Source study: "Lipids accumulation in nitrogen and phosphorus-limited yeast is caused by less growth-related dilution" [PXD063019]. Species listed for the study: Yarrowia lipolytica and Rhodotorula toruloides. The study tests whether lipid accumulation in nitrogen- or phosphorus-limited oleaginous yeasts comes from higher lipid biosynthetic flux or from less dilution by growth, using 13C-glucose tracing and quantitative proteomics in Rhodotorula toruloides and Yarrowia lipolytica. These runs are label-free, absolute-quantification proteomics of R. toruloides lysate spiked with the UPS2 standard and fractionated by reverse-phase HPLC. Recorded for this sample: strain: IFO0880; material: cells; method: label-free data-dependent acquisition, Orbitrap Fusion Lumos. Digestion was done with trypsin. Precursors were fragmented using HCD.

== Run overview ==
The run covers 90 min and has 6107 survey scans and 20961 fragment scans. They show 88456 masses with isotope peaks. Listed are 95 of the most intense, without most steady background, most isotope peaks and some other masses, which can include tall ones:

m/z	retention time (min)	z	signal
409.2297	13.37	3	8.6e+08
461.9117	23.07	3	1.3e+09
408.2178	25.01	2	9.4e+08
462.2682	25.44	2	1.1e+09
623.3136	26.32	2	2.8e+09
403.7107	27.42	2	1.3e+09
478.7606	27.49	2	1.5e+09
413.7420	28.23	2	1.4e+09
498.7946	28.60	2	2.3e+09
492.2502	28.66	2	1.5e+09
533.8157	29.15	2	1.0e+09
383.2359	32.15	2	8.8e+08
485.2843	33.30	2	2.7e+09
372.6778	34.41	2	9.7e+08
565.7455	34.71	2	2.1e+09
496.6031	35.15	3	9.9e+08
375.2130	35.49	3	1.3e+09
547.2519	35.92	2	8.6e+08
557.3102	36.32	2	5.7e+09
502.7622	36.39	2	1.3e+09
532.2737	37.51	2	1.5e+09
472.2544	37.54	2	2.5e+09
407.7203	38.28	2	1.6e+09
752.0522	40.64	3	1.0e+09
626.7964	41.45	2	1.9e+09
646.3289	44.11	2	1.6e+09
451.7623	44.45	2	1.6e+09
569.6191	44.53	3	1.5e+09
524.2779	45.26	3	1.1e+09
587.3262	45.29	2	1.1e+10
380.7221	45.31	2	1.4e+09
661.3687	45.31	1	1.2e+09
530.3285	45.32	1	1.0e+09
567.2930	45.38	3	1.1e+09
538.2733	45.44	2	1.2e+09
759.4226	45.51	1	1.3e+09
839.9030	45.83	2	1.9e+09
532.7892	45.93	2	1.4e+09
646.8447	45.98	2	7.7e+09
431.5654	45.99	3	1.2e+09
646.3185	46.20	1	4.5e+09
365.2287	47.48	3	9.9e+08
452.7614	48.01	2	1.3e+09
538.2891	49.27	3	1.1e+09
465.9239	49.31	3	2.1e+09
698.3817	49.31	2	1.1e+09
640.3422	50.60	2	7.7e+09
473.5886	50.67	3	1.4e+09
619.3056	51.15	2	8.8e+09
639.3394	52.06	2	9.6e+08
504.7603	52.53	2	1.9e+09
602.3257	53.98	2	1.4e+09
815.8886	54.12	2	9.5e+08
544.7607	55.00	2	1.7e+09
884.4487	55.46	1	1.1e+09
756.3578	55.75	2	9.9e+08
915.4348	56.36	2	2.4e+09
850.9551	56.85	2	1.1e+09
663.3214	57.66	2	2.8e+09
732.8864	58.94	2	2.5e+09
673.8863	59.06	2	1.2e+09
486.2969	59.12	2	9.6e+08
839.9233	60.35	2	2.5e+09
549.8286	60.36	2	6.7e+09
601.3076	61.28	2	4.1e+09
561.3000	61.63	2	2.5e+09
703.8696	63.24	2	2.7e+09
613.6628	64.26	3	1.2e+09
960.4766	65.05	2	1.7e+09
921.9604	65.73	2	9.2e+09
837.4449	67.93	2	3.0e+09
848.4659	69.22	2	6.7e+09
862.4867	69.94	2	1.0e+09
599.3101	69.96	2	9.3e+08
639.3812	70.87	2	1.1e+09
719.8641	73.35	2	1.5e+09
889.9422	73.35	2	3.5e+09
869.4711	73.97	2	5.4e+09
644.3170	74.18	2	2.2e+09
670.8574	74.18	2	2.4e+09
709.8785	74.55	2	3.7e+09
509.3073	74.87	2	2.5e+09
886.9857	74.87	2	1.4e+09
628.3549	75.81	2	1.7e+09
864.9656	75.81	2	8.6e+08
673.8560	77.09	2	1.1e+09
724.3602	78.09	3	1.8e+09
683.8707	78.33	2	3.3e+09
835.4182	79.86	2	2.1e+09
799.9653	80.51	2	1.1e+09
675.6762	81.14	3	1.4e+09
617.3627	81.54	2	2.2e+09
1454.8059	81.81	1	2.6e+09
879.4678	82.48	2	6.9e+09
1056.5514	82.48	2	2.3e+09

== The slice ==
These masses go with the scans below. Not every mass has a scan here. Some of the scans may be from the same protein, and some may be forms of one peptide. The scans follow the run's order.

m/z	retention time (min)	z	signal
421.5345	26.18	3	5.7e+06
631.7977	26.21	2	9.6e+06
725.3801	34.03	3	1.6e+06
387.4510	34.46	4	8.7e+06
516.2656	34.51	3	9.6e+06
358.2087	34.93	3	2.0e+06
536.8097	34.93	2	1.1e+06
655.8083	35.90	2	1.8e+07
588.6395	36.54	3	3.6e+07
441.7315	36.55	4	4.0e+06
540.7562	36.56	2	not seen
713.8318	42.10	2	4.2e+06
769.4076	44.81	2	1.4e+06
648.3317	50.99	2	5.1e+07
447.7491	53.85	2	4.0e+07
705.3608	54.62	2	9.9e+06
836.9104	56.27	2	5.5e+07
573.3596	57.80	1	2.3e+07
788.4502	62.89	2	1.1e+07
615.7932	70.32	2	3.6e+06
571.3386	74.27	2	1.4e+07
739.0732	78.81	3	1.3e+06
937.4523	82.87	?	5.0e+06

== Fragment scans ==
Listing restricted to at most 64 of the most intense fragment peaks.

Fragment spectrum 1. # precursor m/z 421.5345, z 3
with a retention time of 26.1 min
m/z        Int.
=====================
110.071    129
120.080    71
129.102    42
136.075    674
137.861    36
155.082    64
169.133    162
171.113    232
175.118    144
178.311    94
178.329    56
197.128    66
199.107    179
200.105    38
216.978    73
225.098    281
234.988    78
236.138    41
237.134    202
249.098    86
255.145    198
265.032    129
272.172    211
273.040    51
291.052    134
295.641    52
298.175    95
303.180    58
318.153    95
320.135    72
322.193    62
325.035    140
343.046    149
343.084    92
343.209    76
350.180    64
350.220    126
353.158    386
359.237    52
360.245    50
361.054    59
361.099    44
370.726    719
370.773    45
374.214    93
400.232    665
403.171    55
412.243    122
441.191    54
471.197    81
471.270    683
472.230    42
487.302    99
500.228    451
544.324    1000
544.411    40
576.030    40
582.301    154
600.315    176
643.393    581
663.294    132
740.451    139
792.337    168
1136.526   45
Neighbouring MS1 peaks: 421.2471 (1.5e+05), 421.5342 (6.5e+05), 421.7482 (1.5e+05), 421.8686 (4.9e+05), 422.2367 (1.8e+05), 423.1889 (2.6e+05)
Proposed sequence: SHQFYEAGAPR
Probability correct: 0.99
From: Ribonuclease P/MRP protein subunit (FGENESH: predicted gene_15.145, A0A0K3CPU3)
Fragment assignments:
  110.07 immonium H
  120.08 immonium F
  136.08 immonium Y
  175.12 y1
  200.11 internal-AGA
  225.10 b2
  236.14 y5++
  255.15 y2-NH3
  272.17 y2
  343.21 y3
  353.16 b3
  400.23 y4
  471.27 y5
  472.23 a4
  500.23 b4
  582.30 y6-H2O
  600.32 y6
  663.29 b5
  792.34 b6

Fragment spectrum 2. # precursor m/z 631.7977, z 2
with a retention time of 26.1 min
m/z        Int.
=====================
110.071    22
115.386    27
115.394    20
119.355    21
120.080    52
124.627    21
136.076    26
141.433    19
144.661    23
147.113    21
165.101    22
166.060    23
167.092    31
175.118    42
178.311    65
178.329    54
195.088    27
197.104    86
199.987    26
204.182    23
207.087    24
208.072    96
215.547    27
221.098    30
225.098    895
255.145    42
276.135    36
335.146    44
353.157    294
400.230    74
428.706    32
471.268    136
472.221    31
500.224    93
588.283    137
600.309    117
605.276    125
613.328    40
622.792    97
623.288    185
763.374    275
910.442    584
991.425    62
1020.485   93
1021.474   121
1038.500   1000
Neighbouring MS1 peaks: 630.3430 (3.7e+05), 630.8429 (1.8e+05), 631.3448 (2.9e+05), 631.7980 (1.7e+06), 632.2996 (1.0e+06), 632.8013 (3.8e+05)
Same neutral mass as scan 1, in a different charge state and at about the same time. The peaks in common include that scan's b2, b3, b4, y1, y4, y5 and y6.
Proposed sequence: SHQFYEAGAPR
Probability correct: 0.99
From: Ribonuclease P/MRP protein subunit (FGENESH: predicted gene_15.145, A0A0K3CPU3)
Fragment assignments:
  110.07 immonium H
  120.08 immonium F
  136.08 immonium Y
  175.12 y1
  197.10 a2
  207.09 b2-H2O
  225.10 b2
  255.15 y2-NH3
  276.14 internal-QF
  335.15 b3-H2O
  353.16 b3
  400.23 y4
  471.27 y5
  500.22 b4
  588.28 y10++
  600.31 y6
  622.79 precursor-H2O++
  623.29 precursor-NH3++
  763.37 y7
  910.44 y8
  991.43 b9
  1020.49 y9-H2O
  1021.47 y9-NH3
  1038.50 y9

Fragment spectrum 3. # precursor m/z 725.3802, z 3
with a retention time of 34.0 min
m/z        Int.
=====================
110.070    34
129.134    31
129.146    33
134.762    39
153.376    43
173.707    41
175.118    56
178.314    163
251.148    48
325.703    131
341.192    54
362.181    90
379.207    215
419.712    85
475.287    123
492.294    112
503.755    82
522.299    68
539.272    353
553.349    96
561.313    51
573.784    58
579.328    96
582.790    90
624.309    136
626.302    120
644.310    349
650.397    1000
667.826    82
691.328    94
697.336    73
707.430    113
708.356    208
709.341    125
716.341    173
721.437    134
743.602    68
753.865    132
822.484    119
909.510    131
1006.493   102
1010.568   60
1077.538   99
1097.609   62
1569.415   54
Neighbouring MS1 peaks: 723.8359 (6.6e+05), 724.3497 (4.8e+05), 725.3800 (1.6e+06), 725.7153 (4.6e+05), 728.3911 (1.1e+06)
Proposed sequence: RGQGSASPPPAASTSTAPPPAIR
Probability correct: 0.99
From: Uncharacterized protein (FGENESH: predicted gene_5.342, A0A0K3CI94)
Fragment assignments:
  175.12 y1
  325.70 y6++
  362.18 b8-H2O++
  419.71 b9++
  503.76 b11++
  539.27 b12++
  553.35 y5
  573.78 b13-H2O++
  582.79 b13++
  624.31 b14-H2O++
  626.30 b7-H2O
  644.31 b7
  650.40 y6
  667.83 b15-H2O++
  721.44 y7
  753.87 b17-H2O++
  822.48 y8
  909.51 y9
  1006.49 b11
  1010.57 y10
  1077.54 b12
  1097.61 y11

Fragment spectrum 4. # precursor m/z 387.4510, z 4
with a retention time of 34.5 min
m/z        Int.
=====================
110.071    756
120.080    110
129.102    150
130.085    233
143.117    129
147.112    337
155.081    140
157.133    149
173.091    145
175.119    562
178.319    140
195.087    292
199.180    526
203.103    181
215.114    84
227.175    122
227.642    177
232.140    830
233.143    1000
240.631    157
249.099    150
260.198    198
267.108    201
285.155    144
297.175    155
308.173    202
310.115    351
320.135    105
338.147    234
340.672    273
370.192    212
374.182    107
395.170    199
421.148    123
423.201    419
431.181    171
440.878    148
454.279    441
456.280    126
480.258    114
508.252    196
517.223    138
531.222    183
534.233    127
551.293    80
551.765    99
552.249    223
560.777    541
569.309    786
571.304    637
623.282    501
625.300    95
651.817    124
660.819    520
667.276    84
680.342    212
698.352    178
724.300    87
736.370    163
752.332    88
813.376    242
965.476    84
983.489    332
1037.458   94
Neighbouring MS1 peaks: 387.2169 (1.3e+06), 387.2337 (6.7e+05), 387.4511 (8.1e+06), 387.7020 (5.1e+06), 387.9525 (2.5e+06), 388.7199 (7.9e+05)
Proposed sequence: ILAEHGLDEDGHIK
Probability correct: 0.99
From: Tubulin beta chain (RHTO0S_06e07888g, A0A061AWI8)
Fragment assignments:
  110.07 immonium H
  129.10 y1-H2O
  130.09 y1-NH3
  147.11 y1
  195.09 internal-HG
  199.18 a2
  227.18 b2
  227.64 y4++
  249.10 internal-EH-H2O
  260.20 y2
  267.11 internal-EH
  285.16 y5++
  308.17 internal-HGL
  310.12 internal-DGH
  320.14 internal-AEH-H2O
  338.15 internal-AEH
  340.67 y6-H2O++
  374.18 y10+++
  395.17 internal-AEHG
  423.20 internal-HGLD
  440.88 y12+++
  454.28 y4
  551.29 y5-H2O
  551.77 y10-H2O++
  552.25 y10-NH3++
  560.78 y10++
  569.31 y5
  625.30 y11++
  651.82 y12-H2O++
  660.82 y12++
  680.34 y6-H2O
  698.35 y6
  813.38 y7
  965.48 y9-H2O
  983.49 y9

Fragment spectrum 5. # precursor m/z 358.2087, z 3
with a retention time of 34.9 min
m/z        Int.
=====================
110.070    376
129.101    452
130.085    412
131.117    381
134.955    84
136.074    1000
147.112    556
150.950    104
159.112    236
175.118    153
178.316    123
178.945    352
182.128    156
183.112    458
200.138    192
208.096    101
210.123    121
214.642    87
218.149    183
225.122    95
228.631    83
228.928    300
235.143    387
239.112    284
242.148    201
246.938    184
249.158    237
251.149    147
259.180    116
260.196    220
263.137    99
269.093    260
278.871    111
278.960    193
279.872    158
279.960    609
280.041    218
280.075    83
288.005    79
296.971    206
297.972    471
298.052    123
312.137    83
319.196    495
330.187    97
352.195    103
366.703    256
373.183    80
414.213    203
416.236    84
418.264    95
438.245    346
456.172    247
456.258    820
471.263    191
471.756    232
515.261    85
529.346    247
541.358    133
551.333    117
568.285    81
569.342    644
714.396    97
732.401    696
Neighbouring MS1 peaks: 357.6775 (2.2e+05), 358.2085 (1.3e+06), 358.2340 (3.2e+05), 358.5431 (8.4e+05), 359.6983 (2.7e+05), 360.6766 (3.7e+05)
Proposed sequence: LQVYIHTAK
Probability correct: 0.99
From: RHTO0S08e00540g1_1 (RHTO0S_08e00540g, A0A061B1K1)
Fragment assignments:
  110.07 immonium H
  129.10 y1-H2O
  130.09 y1-NH3
  136.07 immonium Y
  147.11 y1
  200.14 y2-H2O
  218.15 y2
  225.12 b2-NH3
  228.63 y4++
  235.14 internal-VY-CO
  239.11 internal-HT
  242.15 b2
  251.15 internal-IH
  263.14 internal-VY
  319.20 y3
  352.20 internal-IHT
  366.70 y6++
  414.21 internal-YIH
  416.24 y7++
  438.25 y4-H2O
  456.26 y4
  471.26 y8-H2O++
  471.76 y8-NH3++
  515.26 internal-YIHT
  551.33 y5-H2O
  569.34 y5
  714.40 y6-H2O
  732.40 y6

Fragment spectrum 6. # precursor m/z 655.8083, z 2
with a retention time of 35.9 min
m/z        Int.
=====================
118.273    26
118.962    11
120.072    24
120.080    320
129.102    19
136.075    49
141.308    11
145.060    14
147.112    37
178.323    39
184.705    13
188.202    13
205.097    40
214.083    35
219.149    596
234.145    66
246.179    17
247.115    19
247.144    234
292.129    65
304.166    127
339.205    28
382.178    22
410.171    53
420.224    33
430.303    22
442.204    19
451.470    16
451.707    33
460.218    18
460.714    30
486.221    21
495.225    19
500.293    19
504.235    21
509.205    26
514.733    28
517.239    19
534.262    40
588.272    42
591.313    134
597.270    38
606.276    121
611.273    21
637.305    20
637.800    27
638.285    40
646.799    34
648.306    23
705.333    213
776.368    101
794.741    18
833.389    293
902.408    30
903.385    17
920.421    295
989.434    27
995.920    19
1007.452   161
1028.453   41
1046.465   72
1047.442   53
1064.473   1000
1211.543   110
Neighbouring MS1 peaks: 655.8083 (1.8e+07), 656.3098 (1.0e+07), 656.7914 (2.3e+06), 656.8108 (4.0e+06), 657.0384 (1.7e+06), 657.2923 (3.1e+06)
Proposed sequence: VFGSSGAGNNWSK
Probability correct: 0.99
From: Tubulin beta chain (RHTO0S_06e07888g, A0A061AWI8)
Fragment assignments:
  120.08 immonium F
  129.10 y1-H2O
  145.06 internal-GS
  147.11 y1
  205.10 internal-FG
  219.15 a2
  234.15 y2
  247.14 b2
  292.13 internal-FGS
  304.17 b3
  420.22 y3
  451.71 y9-H2O++
  460.22 b5-H2O
  460.71 y9++
  495.23 y10-H2O++
  504.24 y10++
  517.24 b6-H2O
  534.26 y4
  588.27 b7-H2O
  597.27 y12-H2O++
  606.28 y12++
  646.80 precursor-H2O++
  648.31 y5
  705.33 y6
  776.37 y7
  833.39 y8
  902.41 y9-H2O
  920.42 y9
  989.43 y10-H2O
  1007.45 y10
  1046.47 y11-H2O
  1047.44 y11-NH3
  1064.47 y11
  1211.54 y12

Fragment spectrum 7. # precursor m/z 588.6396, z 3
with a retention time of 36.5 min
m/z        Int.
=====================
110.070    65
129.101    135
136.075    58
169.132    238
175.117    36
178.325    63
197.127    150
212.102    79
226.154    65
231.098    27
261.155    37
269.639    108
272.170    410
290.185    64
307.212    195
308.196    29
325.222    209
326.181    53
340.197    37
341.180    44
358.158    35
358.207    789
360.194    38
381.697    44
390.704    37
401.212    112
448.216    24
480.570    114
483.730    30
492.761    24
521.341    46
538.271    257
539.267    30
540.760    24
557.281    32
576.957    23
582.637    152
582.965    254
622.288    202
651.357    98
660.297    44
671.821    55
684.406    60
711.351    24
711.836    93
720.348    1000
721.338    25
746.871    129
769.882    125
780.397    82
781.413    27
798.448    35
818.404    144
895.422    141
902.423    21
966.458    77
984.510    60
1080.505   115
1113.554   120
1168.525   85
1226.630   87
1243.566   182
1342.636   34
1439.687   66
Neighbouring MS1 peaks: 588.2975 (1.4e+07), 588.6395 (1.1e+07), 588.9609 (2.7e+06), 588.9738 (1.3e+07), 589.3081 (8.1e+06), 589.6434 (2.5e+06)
Proposed sequence: KPVPVYNADELHEPR
Probability correct: 0.99
From: Proteophosphoglycan ppg4 (FGENESH: predicted gene_1.33, A0A0K3C695)
Fragment assignments:
  110.07 immonium H
  136.08 immonium Y
  169.13 internal-PV-CO
  175.12 y1
  197.13 internal-PV
  226.15 b2
  269.64 y4++
  272.17 y2
  307.21 b3-H2O
  308.20 b3-NH3
  325.22 b3
  326.18 y5++
  358.16 internal-DEL
  360.19 internal-PVY
  381.70 y6-H2O++
  390.70 y6++
  401.21 y3
  448.22 y7++
  480.57 y12+++
  483.73 y8++
  492.76 b9++
  521.34 b5
  538.27 y4
  540.76 y9++
  557.28 b10++
  582.64 precursor-H2O+++
  582.97 precursor-NH3+++
  622.29 y10++
  651.36 y5
  660.30 internal-PVYNAD
  671.82 y11++
  684.41 b6
  711.84 y12-NH3++
  720.35 y12++
  746.87 b13++
  769.88 y13++
  780.40 y6
  781.41 b7-NH3
  798.45 b7
  818.40 y14++
  895.42 y7
  966.46 y8
  984.51 b9
  1080.51 y9
  1113.55 b10
  1226.63 b11
  1243.57 y10
  1342.64 y11
  1439.69 y12

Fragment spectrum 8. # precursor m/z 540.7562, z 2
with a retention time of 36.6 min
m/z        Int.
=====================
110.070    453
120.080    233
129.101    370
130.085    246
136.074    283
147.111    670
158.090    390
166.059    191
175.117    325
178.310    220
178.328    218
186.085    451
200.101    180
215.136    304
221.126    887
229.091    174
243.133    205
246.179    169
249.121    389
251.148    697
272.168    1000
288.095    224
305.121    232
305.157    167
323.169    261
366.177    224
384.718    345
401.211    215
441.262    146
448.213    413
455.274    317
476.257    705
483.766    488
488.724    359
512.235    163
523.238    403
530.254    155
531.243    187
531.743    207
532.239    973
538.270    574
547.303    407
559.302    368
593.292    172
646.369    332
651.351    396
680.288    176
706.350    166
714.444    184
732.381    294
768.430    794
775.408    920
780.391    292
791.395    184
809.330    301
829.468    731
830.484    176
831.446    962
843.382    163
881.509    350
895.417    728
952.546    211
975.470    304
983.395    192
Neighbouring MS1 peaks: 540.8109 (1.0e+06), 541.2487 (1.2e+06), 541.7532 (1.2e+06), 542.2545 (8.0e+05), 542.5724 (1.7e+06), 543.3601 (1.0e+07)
Against scan 7, the neutral mass is about 683.40 Da lighter. Shared peaks include scan 7's y1, y2, y3, y4, y5, y6, y7 and y7++.
Proposed sequence: NADELHEPR
Probability correct: 0.99
From: Proteophosphoglycan ppg4 (FGENESH: predicted gene_1.33, A0A0K3C695)
Fragment assignments:
  110.07 immonium H
  158.09 a2
  175.12 y1
  186.09 b2
  272.17 y2
  401.21 y3
  448.21 y7++
  531.74 precursor-H2O++
  532.24 precursor-NH3++
  538.27 y4
  651.35 y5
  680.29 b6
  780.39 y6
  809.33 b7
  895.42 y7

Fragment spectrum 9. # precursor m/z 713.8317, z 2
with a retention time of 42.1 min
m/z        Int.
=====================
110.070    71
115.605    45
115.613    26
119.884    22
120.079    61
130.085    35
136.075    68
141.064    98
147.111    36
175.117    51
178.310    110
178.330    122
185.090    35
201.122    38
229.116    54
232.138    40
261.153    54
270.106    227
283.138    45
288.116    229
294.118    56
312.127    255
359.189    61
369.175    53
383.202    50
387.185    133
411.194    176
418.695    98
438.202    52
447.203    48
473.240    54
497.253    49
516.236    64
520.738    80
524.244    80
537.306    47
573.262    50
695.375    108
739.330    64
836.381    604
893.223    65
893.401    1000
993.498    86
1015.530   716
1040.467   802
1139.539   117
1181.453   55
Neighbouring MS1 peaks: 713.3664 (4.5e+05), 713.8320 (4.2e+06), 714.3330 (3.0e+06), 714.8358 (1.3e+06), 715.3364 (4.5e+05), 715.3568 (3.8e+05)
Proposed sequence: GTEVFGPGGTYEGR
Probability correct: 0.99
From: Proteophosphoglycan ppg4 (FGENESH: predicted gene_1.33, A0A0K3C695)
Fragment assignments:
  120.08 immonium F
  136.08 immonium Y
  141.06 b2-H2O
  175.12 y1
  201.12 internal-EV-CO
  229.12 internal-EV
  232.14 y2
  270.11 b3-H2O
  288.12 b3
  359.19 a4
  369.18 b4-H2O
  387.19 b4
  418.70 y8++
  438.20 y9-H2O++
  447.20 y9++
  516.24 b5-H2O
  520.74 y10++
  524.24 y4
  573.26 b6-H2O
  739.33 y7
  836.38 y8
  893.40 y9
  1040.47 y10
  1139.54 y11

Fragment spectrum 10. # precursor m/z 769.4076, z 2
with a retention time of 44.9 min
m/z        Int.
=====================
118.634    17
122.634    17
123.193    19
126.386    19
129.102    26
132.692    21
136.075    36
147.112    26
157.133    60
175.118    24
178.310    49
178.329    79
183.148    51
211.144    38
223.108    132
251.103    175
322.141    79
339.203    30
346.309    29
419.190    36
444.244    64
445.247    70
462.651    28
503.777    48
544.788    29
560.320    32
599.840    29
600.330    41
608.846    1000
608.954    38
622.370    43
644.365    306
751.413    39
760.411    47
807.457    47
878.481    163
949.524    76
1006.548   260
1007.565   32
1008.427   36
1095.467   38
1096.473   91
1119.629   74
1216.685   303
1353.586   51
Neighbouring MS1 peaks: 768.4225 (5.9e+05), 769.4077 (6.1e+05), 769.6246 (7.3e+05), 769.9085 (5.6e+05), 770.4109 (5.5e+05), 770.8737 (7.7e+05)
Proposed sequence: SYAPLGAANATAFRK
Probability correct: 0.99
From: Tubulin beta chain (RHTO0S_06e07888g, A0A061AWI8)
Fragment assignments:
  129.10 y1-H2O
  136.08 immonium Y
  147.11 y1
  183.15 internal-PL-CO
  211.14 internal-PL
  223.11 a2
  251.10 b2
  322.14 b3
  339.20 internal-APLG
  419.19 b4
  445.25 internal-YAPL
  503.78 y10++
  560.32 y11++
  599.84 y12-H2O++
  600.33 y12-NH3++
  608.85 y12++
  622.37 y5
  644.37 y13++
  760.41 precursor-H2O++
  807.46 y7
  878.48 y8
  949.52 y9
  1006.55 y10
  1119.63 y11
  1216.69 y12

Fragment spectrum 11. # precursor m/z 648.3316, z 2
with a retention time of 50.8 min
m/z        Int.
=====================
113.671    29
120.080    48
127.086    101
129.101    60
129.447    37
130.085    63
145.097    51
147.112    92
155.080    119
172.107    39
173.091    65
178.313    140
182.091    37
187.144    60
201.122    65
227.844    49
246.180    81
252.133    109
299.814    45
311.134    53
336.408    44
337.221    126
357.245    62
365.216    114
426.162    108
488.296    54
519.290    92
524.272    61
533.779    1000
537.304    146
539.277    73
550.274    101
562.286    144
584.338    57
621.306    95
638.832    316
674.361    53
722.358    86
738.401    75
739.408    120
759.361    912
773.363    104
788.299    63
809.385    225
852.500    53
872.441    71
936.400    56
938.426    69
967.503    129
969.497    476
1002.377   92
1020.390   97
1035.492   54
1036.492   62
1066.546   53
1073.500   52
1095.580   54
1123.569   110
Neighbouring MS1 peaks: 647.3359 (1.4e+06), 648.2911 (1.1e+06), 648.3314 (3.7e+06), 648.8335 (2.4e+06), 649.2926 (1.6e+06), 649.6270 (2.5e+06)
Proposed sequence: TAGPPIPLDDGSR
Probability correct: 0.90
From: BY PROTMAP: gi|472586793|gb|EMS24312.1| WW/Rsp5/WWP domain containing protein [Rhodosporidium toruloides NP11] gi|647398206|emb|CDR41880.1| RHTO0S06e07426g1_1 [Rhodosporidium toruloides] (FGENESH: predicted gene_3.477, A0A0K3CC88)
Fragment assignments:
  145.10 a2
  155.08 b2-H2O
  173.09 b2
  252.13 internal-GPP
  365.22 internal-GPPI
  519.29 b6-H2O
  533.78 y10++
  537.30 b6
  562.29 y11++
  759.36 y7
  872.44 y8
  969.50 y9
  1066.55 y10
  1123.57 y11

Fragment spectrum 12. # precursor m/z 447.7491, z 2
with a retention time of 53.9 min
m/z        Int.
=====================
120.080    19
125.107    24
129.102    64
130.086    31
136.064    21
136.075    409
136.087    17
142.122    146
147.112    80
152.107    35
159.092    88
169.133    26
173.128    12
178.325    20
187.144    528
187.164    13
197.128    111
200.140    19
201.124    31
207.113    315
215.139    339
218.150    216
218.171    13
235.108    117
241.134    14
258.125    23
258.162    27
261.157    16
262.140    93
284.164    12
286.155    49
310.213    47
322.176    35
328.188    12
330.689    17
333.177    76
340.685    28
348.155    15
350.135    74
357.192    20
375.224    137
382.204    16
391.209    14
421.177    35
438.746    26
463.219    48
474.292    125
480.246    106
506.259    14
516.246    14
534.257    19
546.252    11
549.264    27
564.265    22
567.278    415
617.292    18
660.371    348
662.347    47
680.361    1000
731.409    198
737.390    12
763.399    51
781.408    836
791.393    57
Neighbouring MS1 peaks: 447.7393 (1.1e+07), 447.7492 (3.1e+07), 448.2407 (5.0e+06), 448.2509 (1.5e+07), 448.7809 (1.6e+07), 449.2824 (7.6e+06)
Proposed sequence: ITLSFDAK
Probability correct: 0.99
From: RHTO0S08e00540g1_1 (RHTO0S_08e00540g, A0A061B1K1)
Fragment assignments:
  120.08 immonium F
  129.10 y1-H2O
  130.09 y1-NH3
  147.11 y1
  187.14 a2
  197.13 b2-H2O
  200.14 y2-H2O
  201.12 y2-NH3
  207.11 internal-SF-CO
  215.14 b2
  218.15 y2
  235.11 internal-SF
  310.21 b3-H2O
  333.18 y3
  340.69 y6++
  350.14 internal-SFD
  382.20 y7-H2O++
  391.21 y7++
  438.75 precursor-H2O++
  463.22 y4-NH3
  480.25 y4
  549.26 y5-H2O
  567.28 y5
  662.35 y6-H2O
  680.36 y6
  763.40 y7-H2O
  781.41 y7

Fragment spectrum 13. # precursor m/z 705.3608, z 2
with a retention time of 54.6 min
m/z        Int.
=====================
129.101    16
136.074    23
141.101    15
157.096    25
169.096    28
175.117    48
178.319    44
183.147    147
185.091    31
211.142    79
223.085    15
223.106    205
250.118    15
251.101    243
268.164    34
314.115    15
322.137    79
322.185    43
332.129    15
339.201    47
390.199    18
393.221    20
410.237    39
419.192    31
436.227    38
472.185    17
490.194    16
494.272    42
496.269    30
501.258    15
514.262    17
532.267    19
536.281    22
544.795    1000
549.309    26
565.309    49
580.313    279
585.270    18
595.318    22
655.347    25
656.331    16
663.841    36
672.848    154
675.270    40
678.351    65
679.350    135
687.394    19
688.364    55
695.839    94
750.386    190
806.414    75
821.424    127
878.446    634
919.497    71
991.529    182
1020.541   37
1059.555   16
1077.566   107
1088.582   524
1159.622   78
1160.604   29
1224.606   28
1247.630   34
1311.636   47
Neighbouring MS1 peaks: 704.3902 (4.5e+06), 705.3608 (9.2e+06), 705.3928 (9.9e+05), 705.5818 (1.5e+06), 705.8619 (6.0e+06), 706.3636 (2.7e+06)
Compared with scan 10, this peptide measures about 128.09 Da lighter. Recurring here: that scan's b2, b3 and b4. Moved by the same mass: that scan's y5 to 494.27 (y4 here), y7 to 679.35 (y6 here), y8 to 750.39 (y7 here), y9 to 821.42 (y8 here), y10 to 878.45 (y9 here).
Proposed sequence: SYAPLGAANATAFR
Probability correct: 0.99
From: Tubulin beta chain (RHTO0S_06e07888g, A0A061AWI8)
Fragment assignments:
  136.07 immonium Y
  141.10 internal-AP-CO
  169.10 internal-AP
  175.12 y1
  183.15 internal-PL-CO
  211.14 internal-PL
  223.11 a2
  251.10 b2
  268.16 internal-PLG
  322.14 b3
  322.19 y2
  339.20 internal-APLG
  393.22 y3
  410.24 internal-PLGAA
  419.19 b4
  494.27 y4
  496.27 y10++
  514.26 b5-H2O
  532.27 b5
  536.28 y11-NH3++
  544.80 y11++
  565.31 y5
  580.31 y12++
  679.35 y6
  750.39 y7
  821.42 y8
  878.45 y9
  991.53 y10
  1088.58 y11
  1159.62 y12

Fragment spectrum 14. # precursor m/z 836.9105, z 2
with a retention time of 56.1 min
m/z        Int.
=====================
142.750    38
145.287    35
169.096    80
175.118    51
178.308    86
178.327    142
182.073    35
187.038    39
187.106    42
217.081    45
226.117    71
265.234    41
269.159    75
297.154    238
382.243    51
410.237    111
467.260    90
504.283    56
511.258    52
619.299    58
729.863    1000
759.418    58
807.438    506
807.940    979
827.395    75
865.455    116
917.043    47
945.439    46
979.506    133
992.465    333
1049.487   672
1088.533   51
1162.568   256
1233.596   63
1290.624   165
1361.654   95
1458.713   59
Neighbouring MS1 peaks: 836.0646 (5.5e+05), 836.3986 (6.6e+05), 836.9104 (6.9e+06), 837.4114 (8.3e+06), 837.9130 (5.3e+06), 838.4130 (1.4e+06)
Proposed sequence: DVPAGALGPEFDQTQK
Probability correct: 0.99
From: RHTO0S07e04610g1_1 (RHTO0S_07e04610g, A0A061B020)
Fragment assignments:
  169.10 internal-PA
  187.11 a2
  226.12 internal-PAG
  297.15 internal-PAGA
  410.24 internal-PAGAL
  467.26 internal-PAGALG
  619.30 y5
  729.86 y14++
  992.47 y8
  1049.49 y9
  1162.57 y10
  1233.60 y11
  1290.62 y12
  1361.65 y13
  1458.71 y14

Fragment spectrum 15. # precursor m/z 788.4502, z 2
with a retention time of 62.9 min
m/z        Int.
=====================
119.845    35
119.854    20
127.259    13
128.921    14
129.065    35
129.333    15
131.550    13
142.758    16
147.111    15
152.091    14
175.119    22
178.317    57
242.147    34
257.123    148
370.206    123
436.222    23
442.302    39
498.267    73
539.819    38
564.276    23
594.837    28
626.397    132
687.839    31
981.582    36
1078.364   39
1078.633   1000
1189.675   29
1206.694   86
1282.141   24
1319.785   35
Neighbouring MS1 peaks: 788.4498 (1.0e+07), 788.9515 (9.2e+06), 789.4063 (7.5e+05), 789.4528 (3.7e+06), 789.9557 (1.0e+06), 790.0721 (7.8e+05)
Proposed sequence: GAQLQPGGQIPLQIR
Probability correct: 0.99
From: RHTO0S01e05446g1_1 (RHTO0S_01e05446g, A0A061ADR9)
Fragment assignments:
  129.07 b2
  175.12 y1
  242.15 internal-QL
  257.12 b3
  370.21 b4
  498.27 b5
  539.82 y10++
  626.40 y5
  981.58 y9
  1078.63 y10
  1189.68 y11-NH3
  1206.69 y11
  1319.79 y12

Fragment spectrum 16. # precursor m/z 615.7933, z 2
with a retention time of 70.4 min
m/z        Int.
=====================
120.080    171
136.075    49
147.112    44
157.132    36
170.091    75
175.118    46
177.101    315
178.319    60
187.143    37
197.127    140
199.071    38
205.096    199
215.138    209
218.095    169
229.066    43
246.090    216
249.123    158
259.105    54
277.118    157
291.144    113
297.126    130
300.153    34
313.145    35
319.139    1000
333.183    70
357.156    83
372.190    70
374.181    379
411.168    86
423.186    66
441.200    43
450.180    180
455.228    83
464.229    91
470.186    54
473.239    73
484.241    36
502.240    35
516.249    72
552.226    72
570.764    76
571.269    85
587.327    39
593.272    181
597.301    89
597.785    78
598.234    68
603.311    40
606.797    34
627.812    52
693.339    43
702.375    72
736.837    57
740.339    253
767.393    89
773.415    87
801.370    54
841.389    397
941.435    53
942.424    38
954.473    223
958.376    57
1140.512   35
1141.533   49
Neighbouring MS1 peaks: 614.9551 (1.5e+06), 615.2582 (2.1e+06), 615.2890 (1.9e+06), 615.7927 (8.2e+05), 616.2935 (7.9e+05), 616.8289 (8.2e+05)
Proposed sequence: EFLTFEMTGR
Probability correct: 0.99
From: Ribonuclease P/MRP protein subunit (FGENESH: predicted gene_15.145, A0A0K3CPU3)
Fragment assignments:
  120.08 immonium F
  175.12 y1
  249.12 a2
  259.11 b2-H2O
  277.12 b2
  333.18 y3
  372.19 b3-H2O
  464.23 y4
  473.24 b4-H2O
  593.27 y5
  606.80 precursor-H2O++
  740.34 y6
  841.39 y7
  954.47 y8

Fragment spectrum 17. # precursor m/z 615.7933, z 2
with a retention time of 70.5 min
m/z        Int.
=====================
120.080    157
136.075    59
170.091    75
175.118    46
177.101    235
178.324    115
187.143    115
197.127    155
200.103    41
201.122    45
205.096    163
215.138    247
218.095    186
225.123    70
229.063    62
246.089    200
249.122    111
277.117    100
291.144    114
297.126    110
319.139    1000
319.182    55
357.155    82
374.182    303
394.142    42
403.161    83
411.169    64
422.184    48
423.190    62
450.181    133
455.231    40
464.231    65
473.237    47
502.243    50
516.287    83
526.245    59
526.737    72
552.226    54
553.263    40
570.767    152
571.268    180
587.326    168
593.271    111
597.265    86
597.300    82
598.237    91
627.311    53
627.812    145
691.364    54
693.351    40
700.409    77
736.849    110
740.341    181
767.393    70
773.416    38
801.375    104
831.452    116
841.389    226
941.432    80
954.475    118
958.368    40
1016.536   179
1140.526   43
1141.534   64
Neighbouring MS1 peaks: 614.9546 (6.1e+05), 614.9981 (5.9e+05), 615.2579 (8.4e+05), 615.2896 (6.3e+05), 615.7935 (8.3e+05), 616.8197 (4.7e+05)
Same precursor as scan 16 and at about the same time. Recurring here: that scan's b2, y1, y4, y5, y6, y7 and y8.
Proposed sequence: EFLTFEMTGR
Probability correct: 0.99
From: Ribonuclease P/MRP protein subunit (FGENESH: predicted gene_15.145, A0A0K3CPU3)
Fragment assignments:
  120.08 immonium F
  175.12 y1
  249.12 a2
  277.12 b2
  464.23 y4
  473.24 b4-H2O
  593.27 y5
  740.34 y6
  841.39 y7
  954.48 y8

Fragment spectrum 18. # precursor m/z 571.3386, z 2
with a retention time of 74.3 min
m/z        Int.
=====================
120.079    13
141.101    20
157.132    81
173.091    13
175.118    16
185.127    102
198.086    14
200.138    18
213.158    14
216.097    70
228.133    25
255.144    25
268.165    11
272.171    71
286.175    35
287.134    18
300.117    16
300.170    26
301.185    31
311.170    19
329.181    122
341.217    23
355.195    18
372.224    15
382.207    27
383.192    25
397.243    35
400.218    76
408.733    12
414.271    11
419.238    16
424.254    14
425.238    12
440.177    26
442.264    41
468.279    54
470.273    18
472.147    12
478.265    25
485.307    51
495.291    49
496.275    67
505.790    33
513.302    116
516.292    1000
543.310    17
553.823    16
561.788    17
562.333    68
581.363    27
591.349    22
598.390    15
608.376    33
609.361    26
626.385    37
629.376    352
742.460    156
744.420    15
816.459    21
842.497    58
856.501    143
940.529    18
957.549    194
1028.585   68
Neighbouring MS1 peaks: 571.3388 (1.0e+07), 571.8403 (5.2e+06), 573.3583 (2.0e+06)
Proposed sequence: LATNLIPFPR
Probability correct: 0.99
From: Tubulin beta chain (RHTO0S_06e07888g, A0A061AWI8)
Fragment assignments:
  120.08 immonium F
  157.13 a2
  173.09 internal-AT
  175.12 y1
  185.13 b2
  198.09 internal-TN-H2O
  200.14 internal-NL-CO
  216.10 internal-TN
  228.13 internal-NL
  255.14 y2-NH3
  268.17 b3-H2O
  272.17 y2
  286.18 b3
  287.13 internal-ATN
  311.17 internal-TNL-H2O
  329.18 internal-TNL
  341.22 internal-NLI
  372.22 a4
  382.21 b4-H2O
  383.19 b4-NH3
  400.22 b4
  419.24 y3
  442.26 internal-TNLI
  470.27 y8-H2O++
  485.31 a5
  495.29 b5-H2O
  496.28 b5-NH3
  505.79 y9-H2O++
  513.30 b5
  516.29 y4
  562.33 precursor-H2O++
  598.39 a6
  608.38 b6-H2O
  609.36 b6-NH3
  626.39 b6
  629.38 y5
  742.46 y6
  856.50 y7
  940.53 y8-NH3
  957.55 y8
  1028.59 y9

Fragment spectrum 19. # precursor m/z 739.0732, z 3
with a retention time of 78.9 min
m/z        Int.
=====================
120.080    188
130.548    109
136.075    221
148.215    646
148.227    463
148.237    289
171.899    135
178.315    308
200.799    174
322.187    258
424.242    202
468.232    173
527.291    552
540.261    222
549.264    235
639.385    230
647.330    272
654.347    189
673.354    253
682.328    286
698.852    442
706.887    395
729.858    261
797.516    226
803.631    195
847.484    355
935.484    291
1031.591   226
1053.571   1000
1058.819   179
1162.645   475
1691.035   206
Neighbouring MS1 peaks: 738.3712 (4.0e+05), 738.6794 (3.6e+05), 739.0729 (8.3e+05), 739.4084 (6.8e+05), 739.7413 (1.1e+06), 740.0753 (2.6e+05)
Proposed sequence: RTPPIPAGGIAMPPALQAMTPK
Probability correct: 0.60
From: Uncharacterized protein (FGENESH: predicted gene_5.342, A0A0K3CI94), if the peptide is right
Fragment assignments:
  424.24 b9++
  527.29 y10++
  847.48 b9
  1031.59 b11
  1053.57 y10
  1162.65 b12

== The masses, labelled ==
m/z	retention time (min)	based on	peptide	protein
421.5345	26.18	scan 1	SHQFYEAGAPR	Ribonuclease P/MRP protein subunit (A0A0K3CPU3)
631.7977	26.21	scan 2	SHQFYEAGAPR	Ribonuclease P/MRP protein subunit (A0A0K3CPU3)
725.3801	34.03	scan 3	RGQGSASPPPAASTSTAPPPAIR	Uncharacterized protein (A0A0K3CI94)
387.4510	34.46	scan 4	ILAEHGLDEDGHIK	Tubulin beta chain (A0A061AWI8)
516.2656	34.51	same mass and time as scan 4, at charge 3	ILAEHGLDEDGHIK	Tubulin beta chain (A0A061AWI8)
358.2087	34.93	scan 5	LQVYIHTAK	RHTO0S08e00540g1_1 (A0A061B1K1)
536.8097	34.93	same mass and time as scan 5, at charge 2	LQVYIHTAK	RHTO0S08e00540g1_1 (A0A061B1K1)
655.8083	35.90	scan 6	VFGSSGAGNNWSK	Tubulin beta chain (A0A061AWI8)
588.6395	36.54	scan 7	KPVPVYNADELHEPR	Proteophosphoglycan ppg4 (A0A0K3C695)
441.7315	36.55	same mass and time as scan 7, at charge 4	KPVPVYNADELHEPR	Proteophosphoglycan ppg4 (A0A0K3C695)
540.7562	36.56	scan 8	NADELHEPR	Proteophosphoglycan ppg4 (A0A0K3C695)
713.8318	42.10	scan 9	GTEVFGPGGTYEGR	Proteophosphoglycan ppg4 (A0A0K3C695)
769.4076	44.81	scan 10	SYAPLGAANATAFRK	Tubulin beta chain (A0A061AWI8)
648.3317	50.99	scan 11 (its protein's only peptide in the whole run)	TAGPPIPLDDGSR	BY PROTMAP: gi|472586793|gb|EMS24312.1| WW/Rsp5/WWP domain containing protein [Rhodosporidium toruloides NP11] gi|647398206|emb|CDR41880.1| RHTO0S06e07426g1_1 [Rhodosporidium toruloides] (A0A0K3CC88) (rests on one peptide)
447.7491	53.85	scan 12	ITLSFDAK	RHTO0S08e00540g1_1 (A0A061B1K1)
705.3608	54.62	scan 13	SYAPLGAANATAFR	Tubulin beta chain (A0A061AWI8)
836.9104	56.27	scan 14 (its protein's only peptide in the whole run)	DVPAGALGPEFDQTQK	RHTO0S07e04610g1_1 (A0A061B020) (rests on one peptide)
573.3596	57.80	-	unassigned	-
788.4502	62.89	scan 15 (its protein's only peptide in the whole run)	GAQLQPGGQIPLQIR	RHTO0S01e05446g1_1 (A0A061ADR9) (rests on one peptide)
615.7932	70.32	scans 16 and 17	EFLTFEMTGR	Ribonuclease P/MRP protein subunit (A0A0K3CPU3)
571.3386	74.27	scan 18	LATNLIPFPR	Tubulin beta chain (A0A061AWI8)
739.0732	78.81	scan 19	RTPPIPAGGIAMPPALQAMTPK (uncertain)	Uncharacterized protein (A0A0K3CI94), if the peptide is right
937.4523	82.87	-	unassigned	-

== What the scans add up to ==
- Scans 1, 2, 16 and 17: 2 peptides of Ribonuclease P/MRP protein subunit (FGENESH: predicted gene_15.145, A0A0K3CPU3). These scans cover residues 320-329 and 510-520 of its 789 residues.
- Scans 4, 6, 10, 13 and 18: 5 peptides of Tubulin beta chain (RHTO0S_06e07888g, A0A061AWI8). These scans cover residues 24-37, 92-104, 254-263 and 270-284 of its 451 residues.
- Scans 5 and 12: 2 peptides of RHTO0S08e00540g1_1 (RHTO0S_08e00540g, A0A061B1K1). These scans cover residues 156-164 and 224-231 of its 298 residues.
- Scans 7, 8 and 9: 3 peptides of Proteophosphoglycan ppg4 (FGENESH: predicted gene_1.33, A0A0K3C695). These scans cover residues 74-88 and 348-361 of its 1183 residues.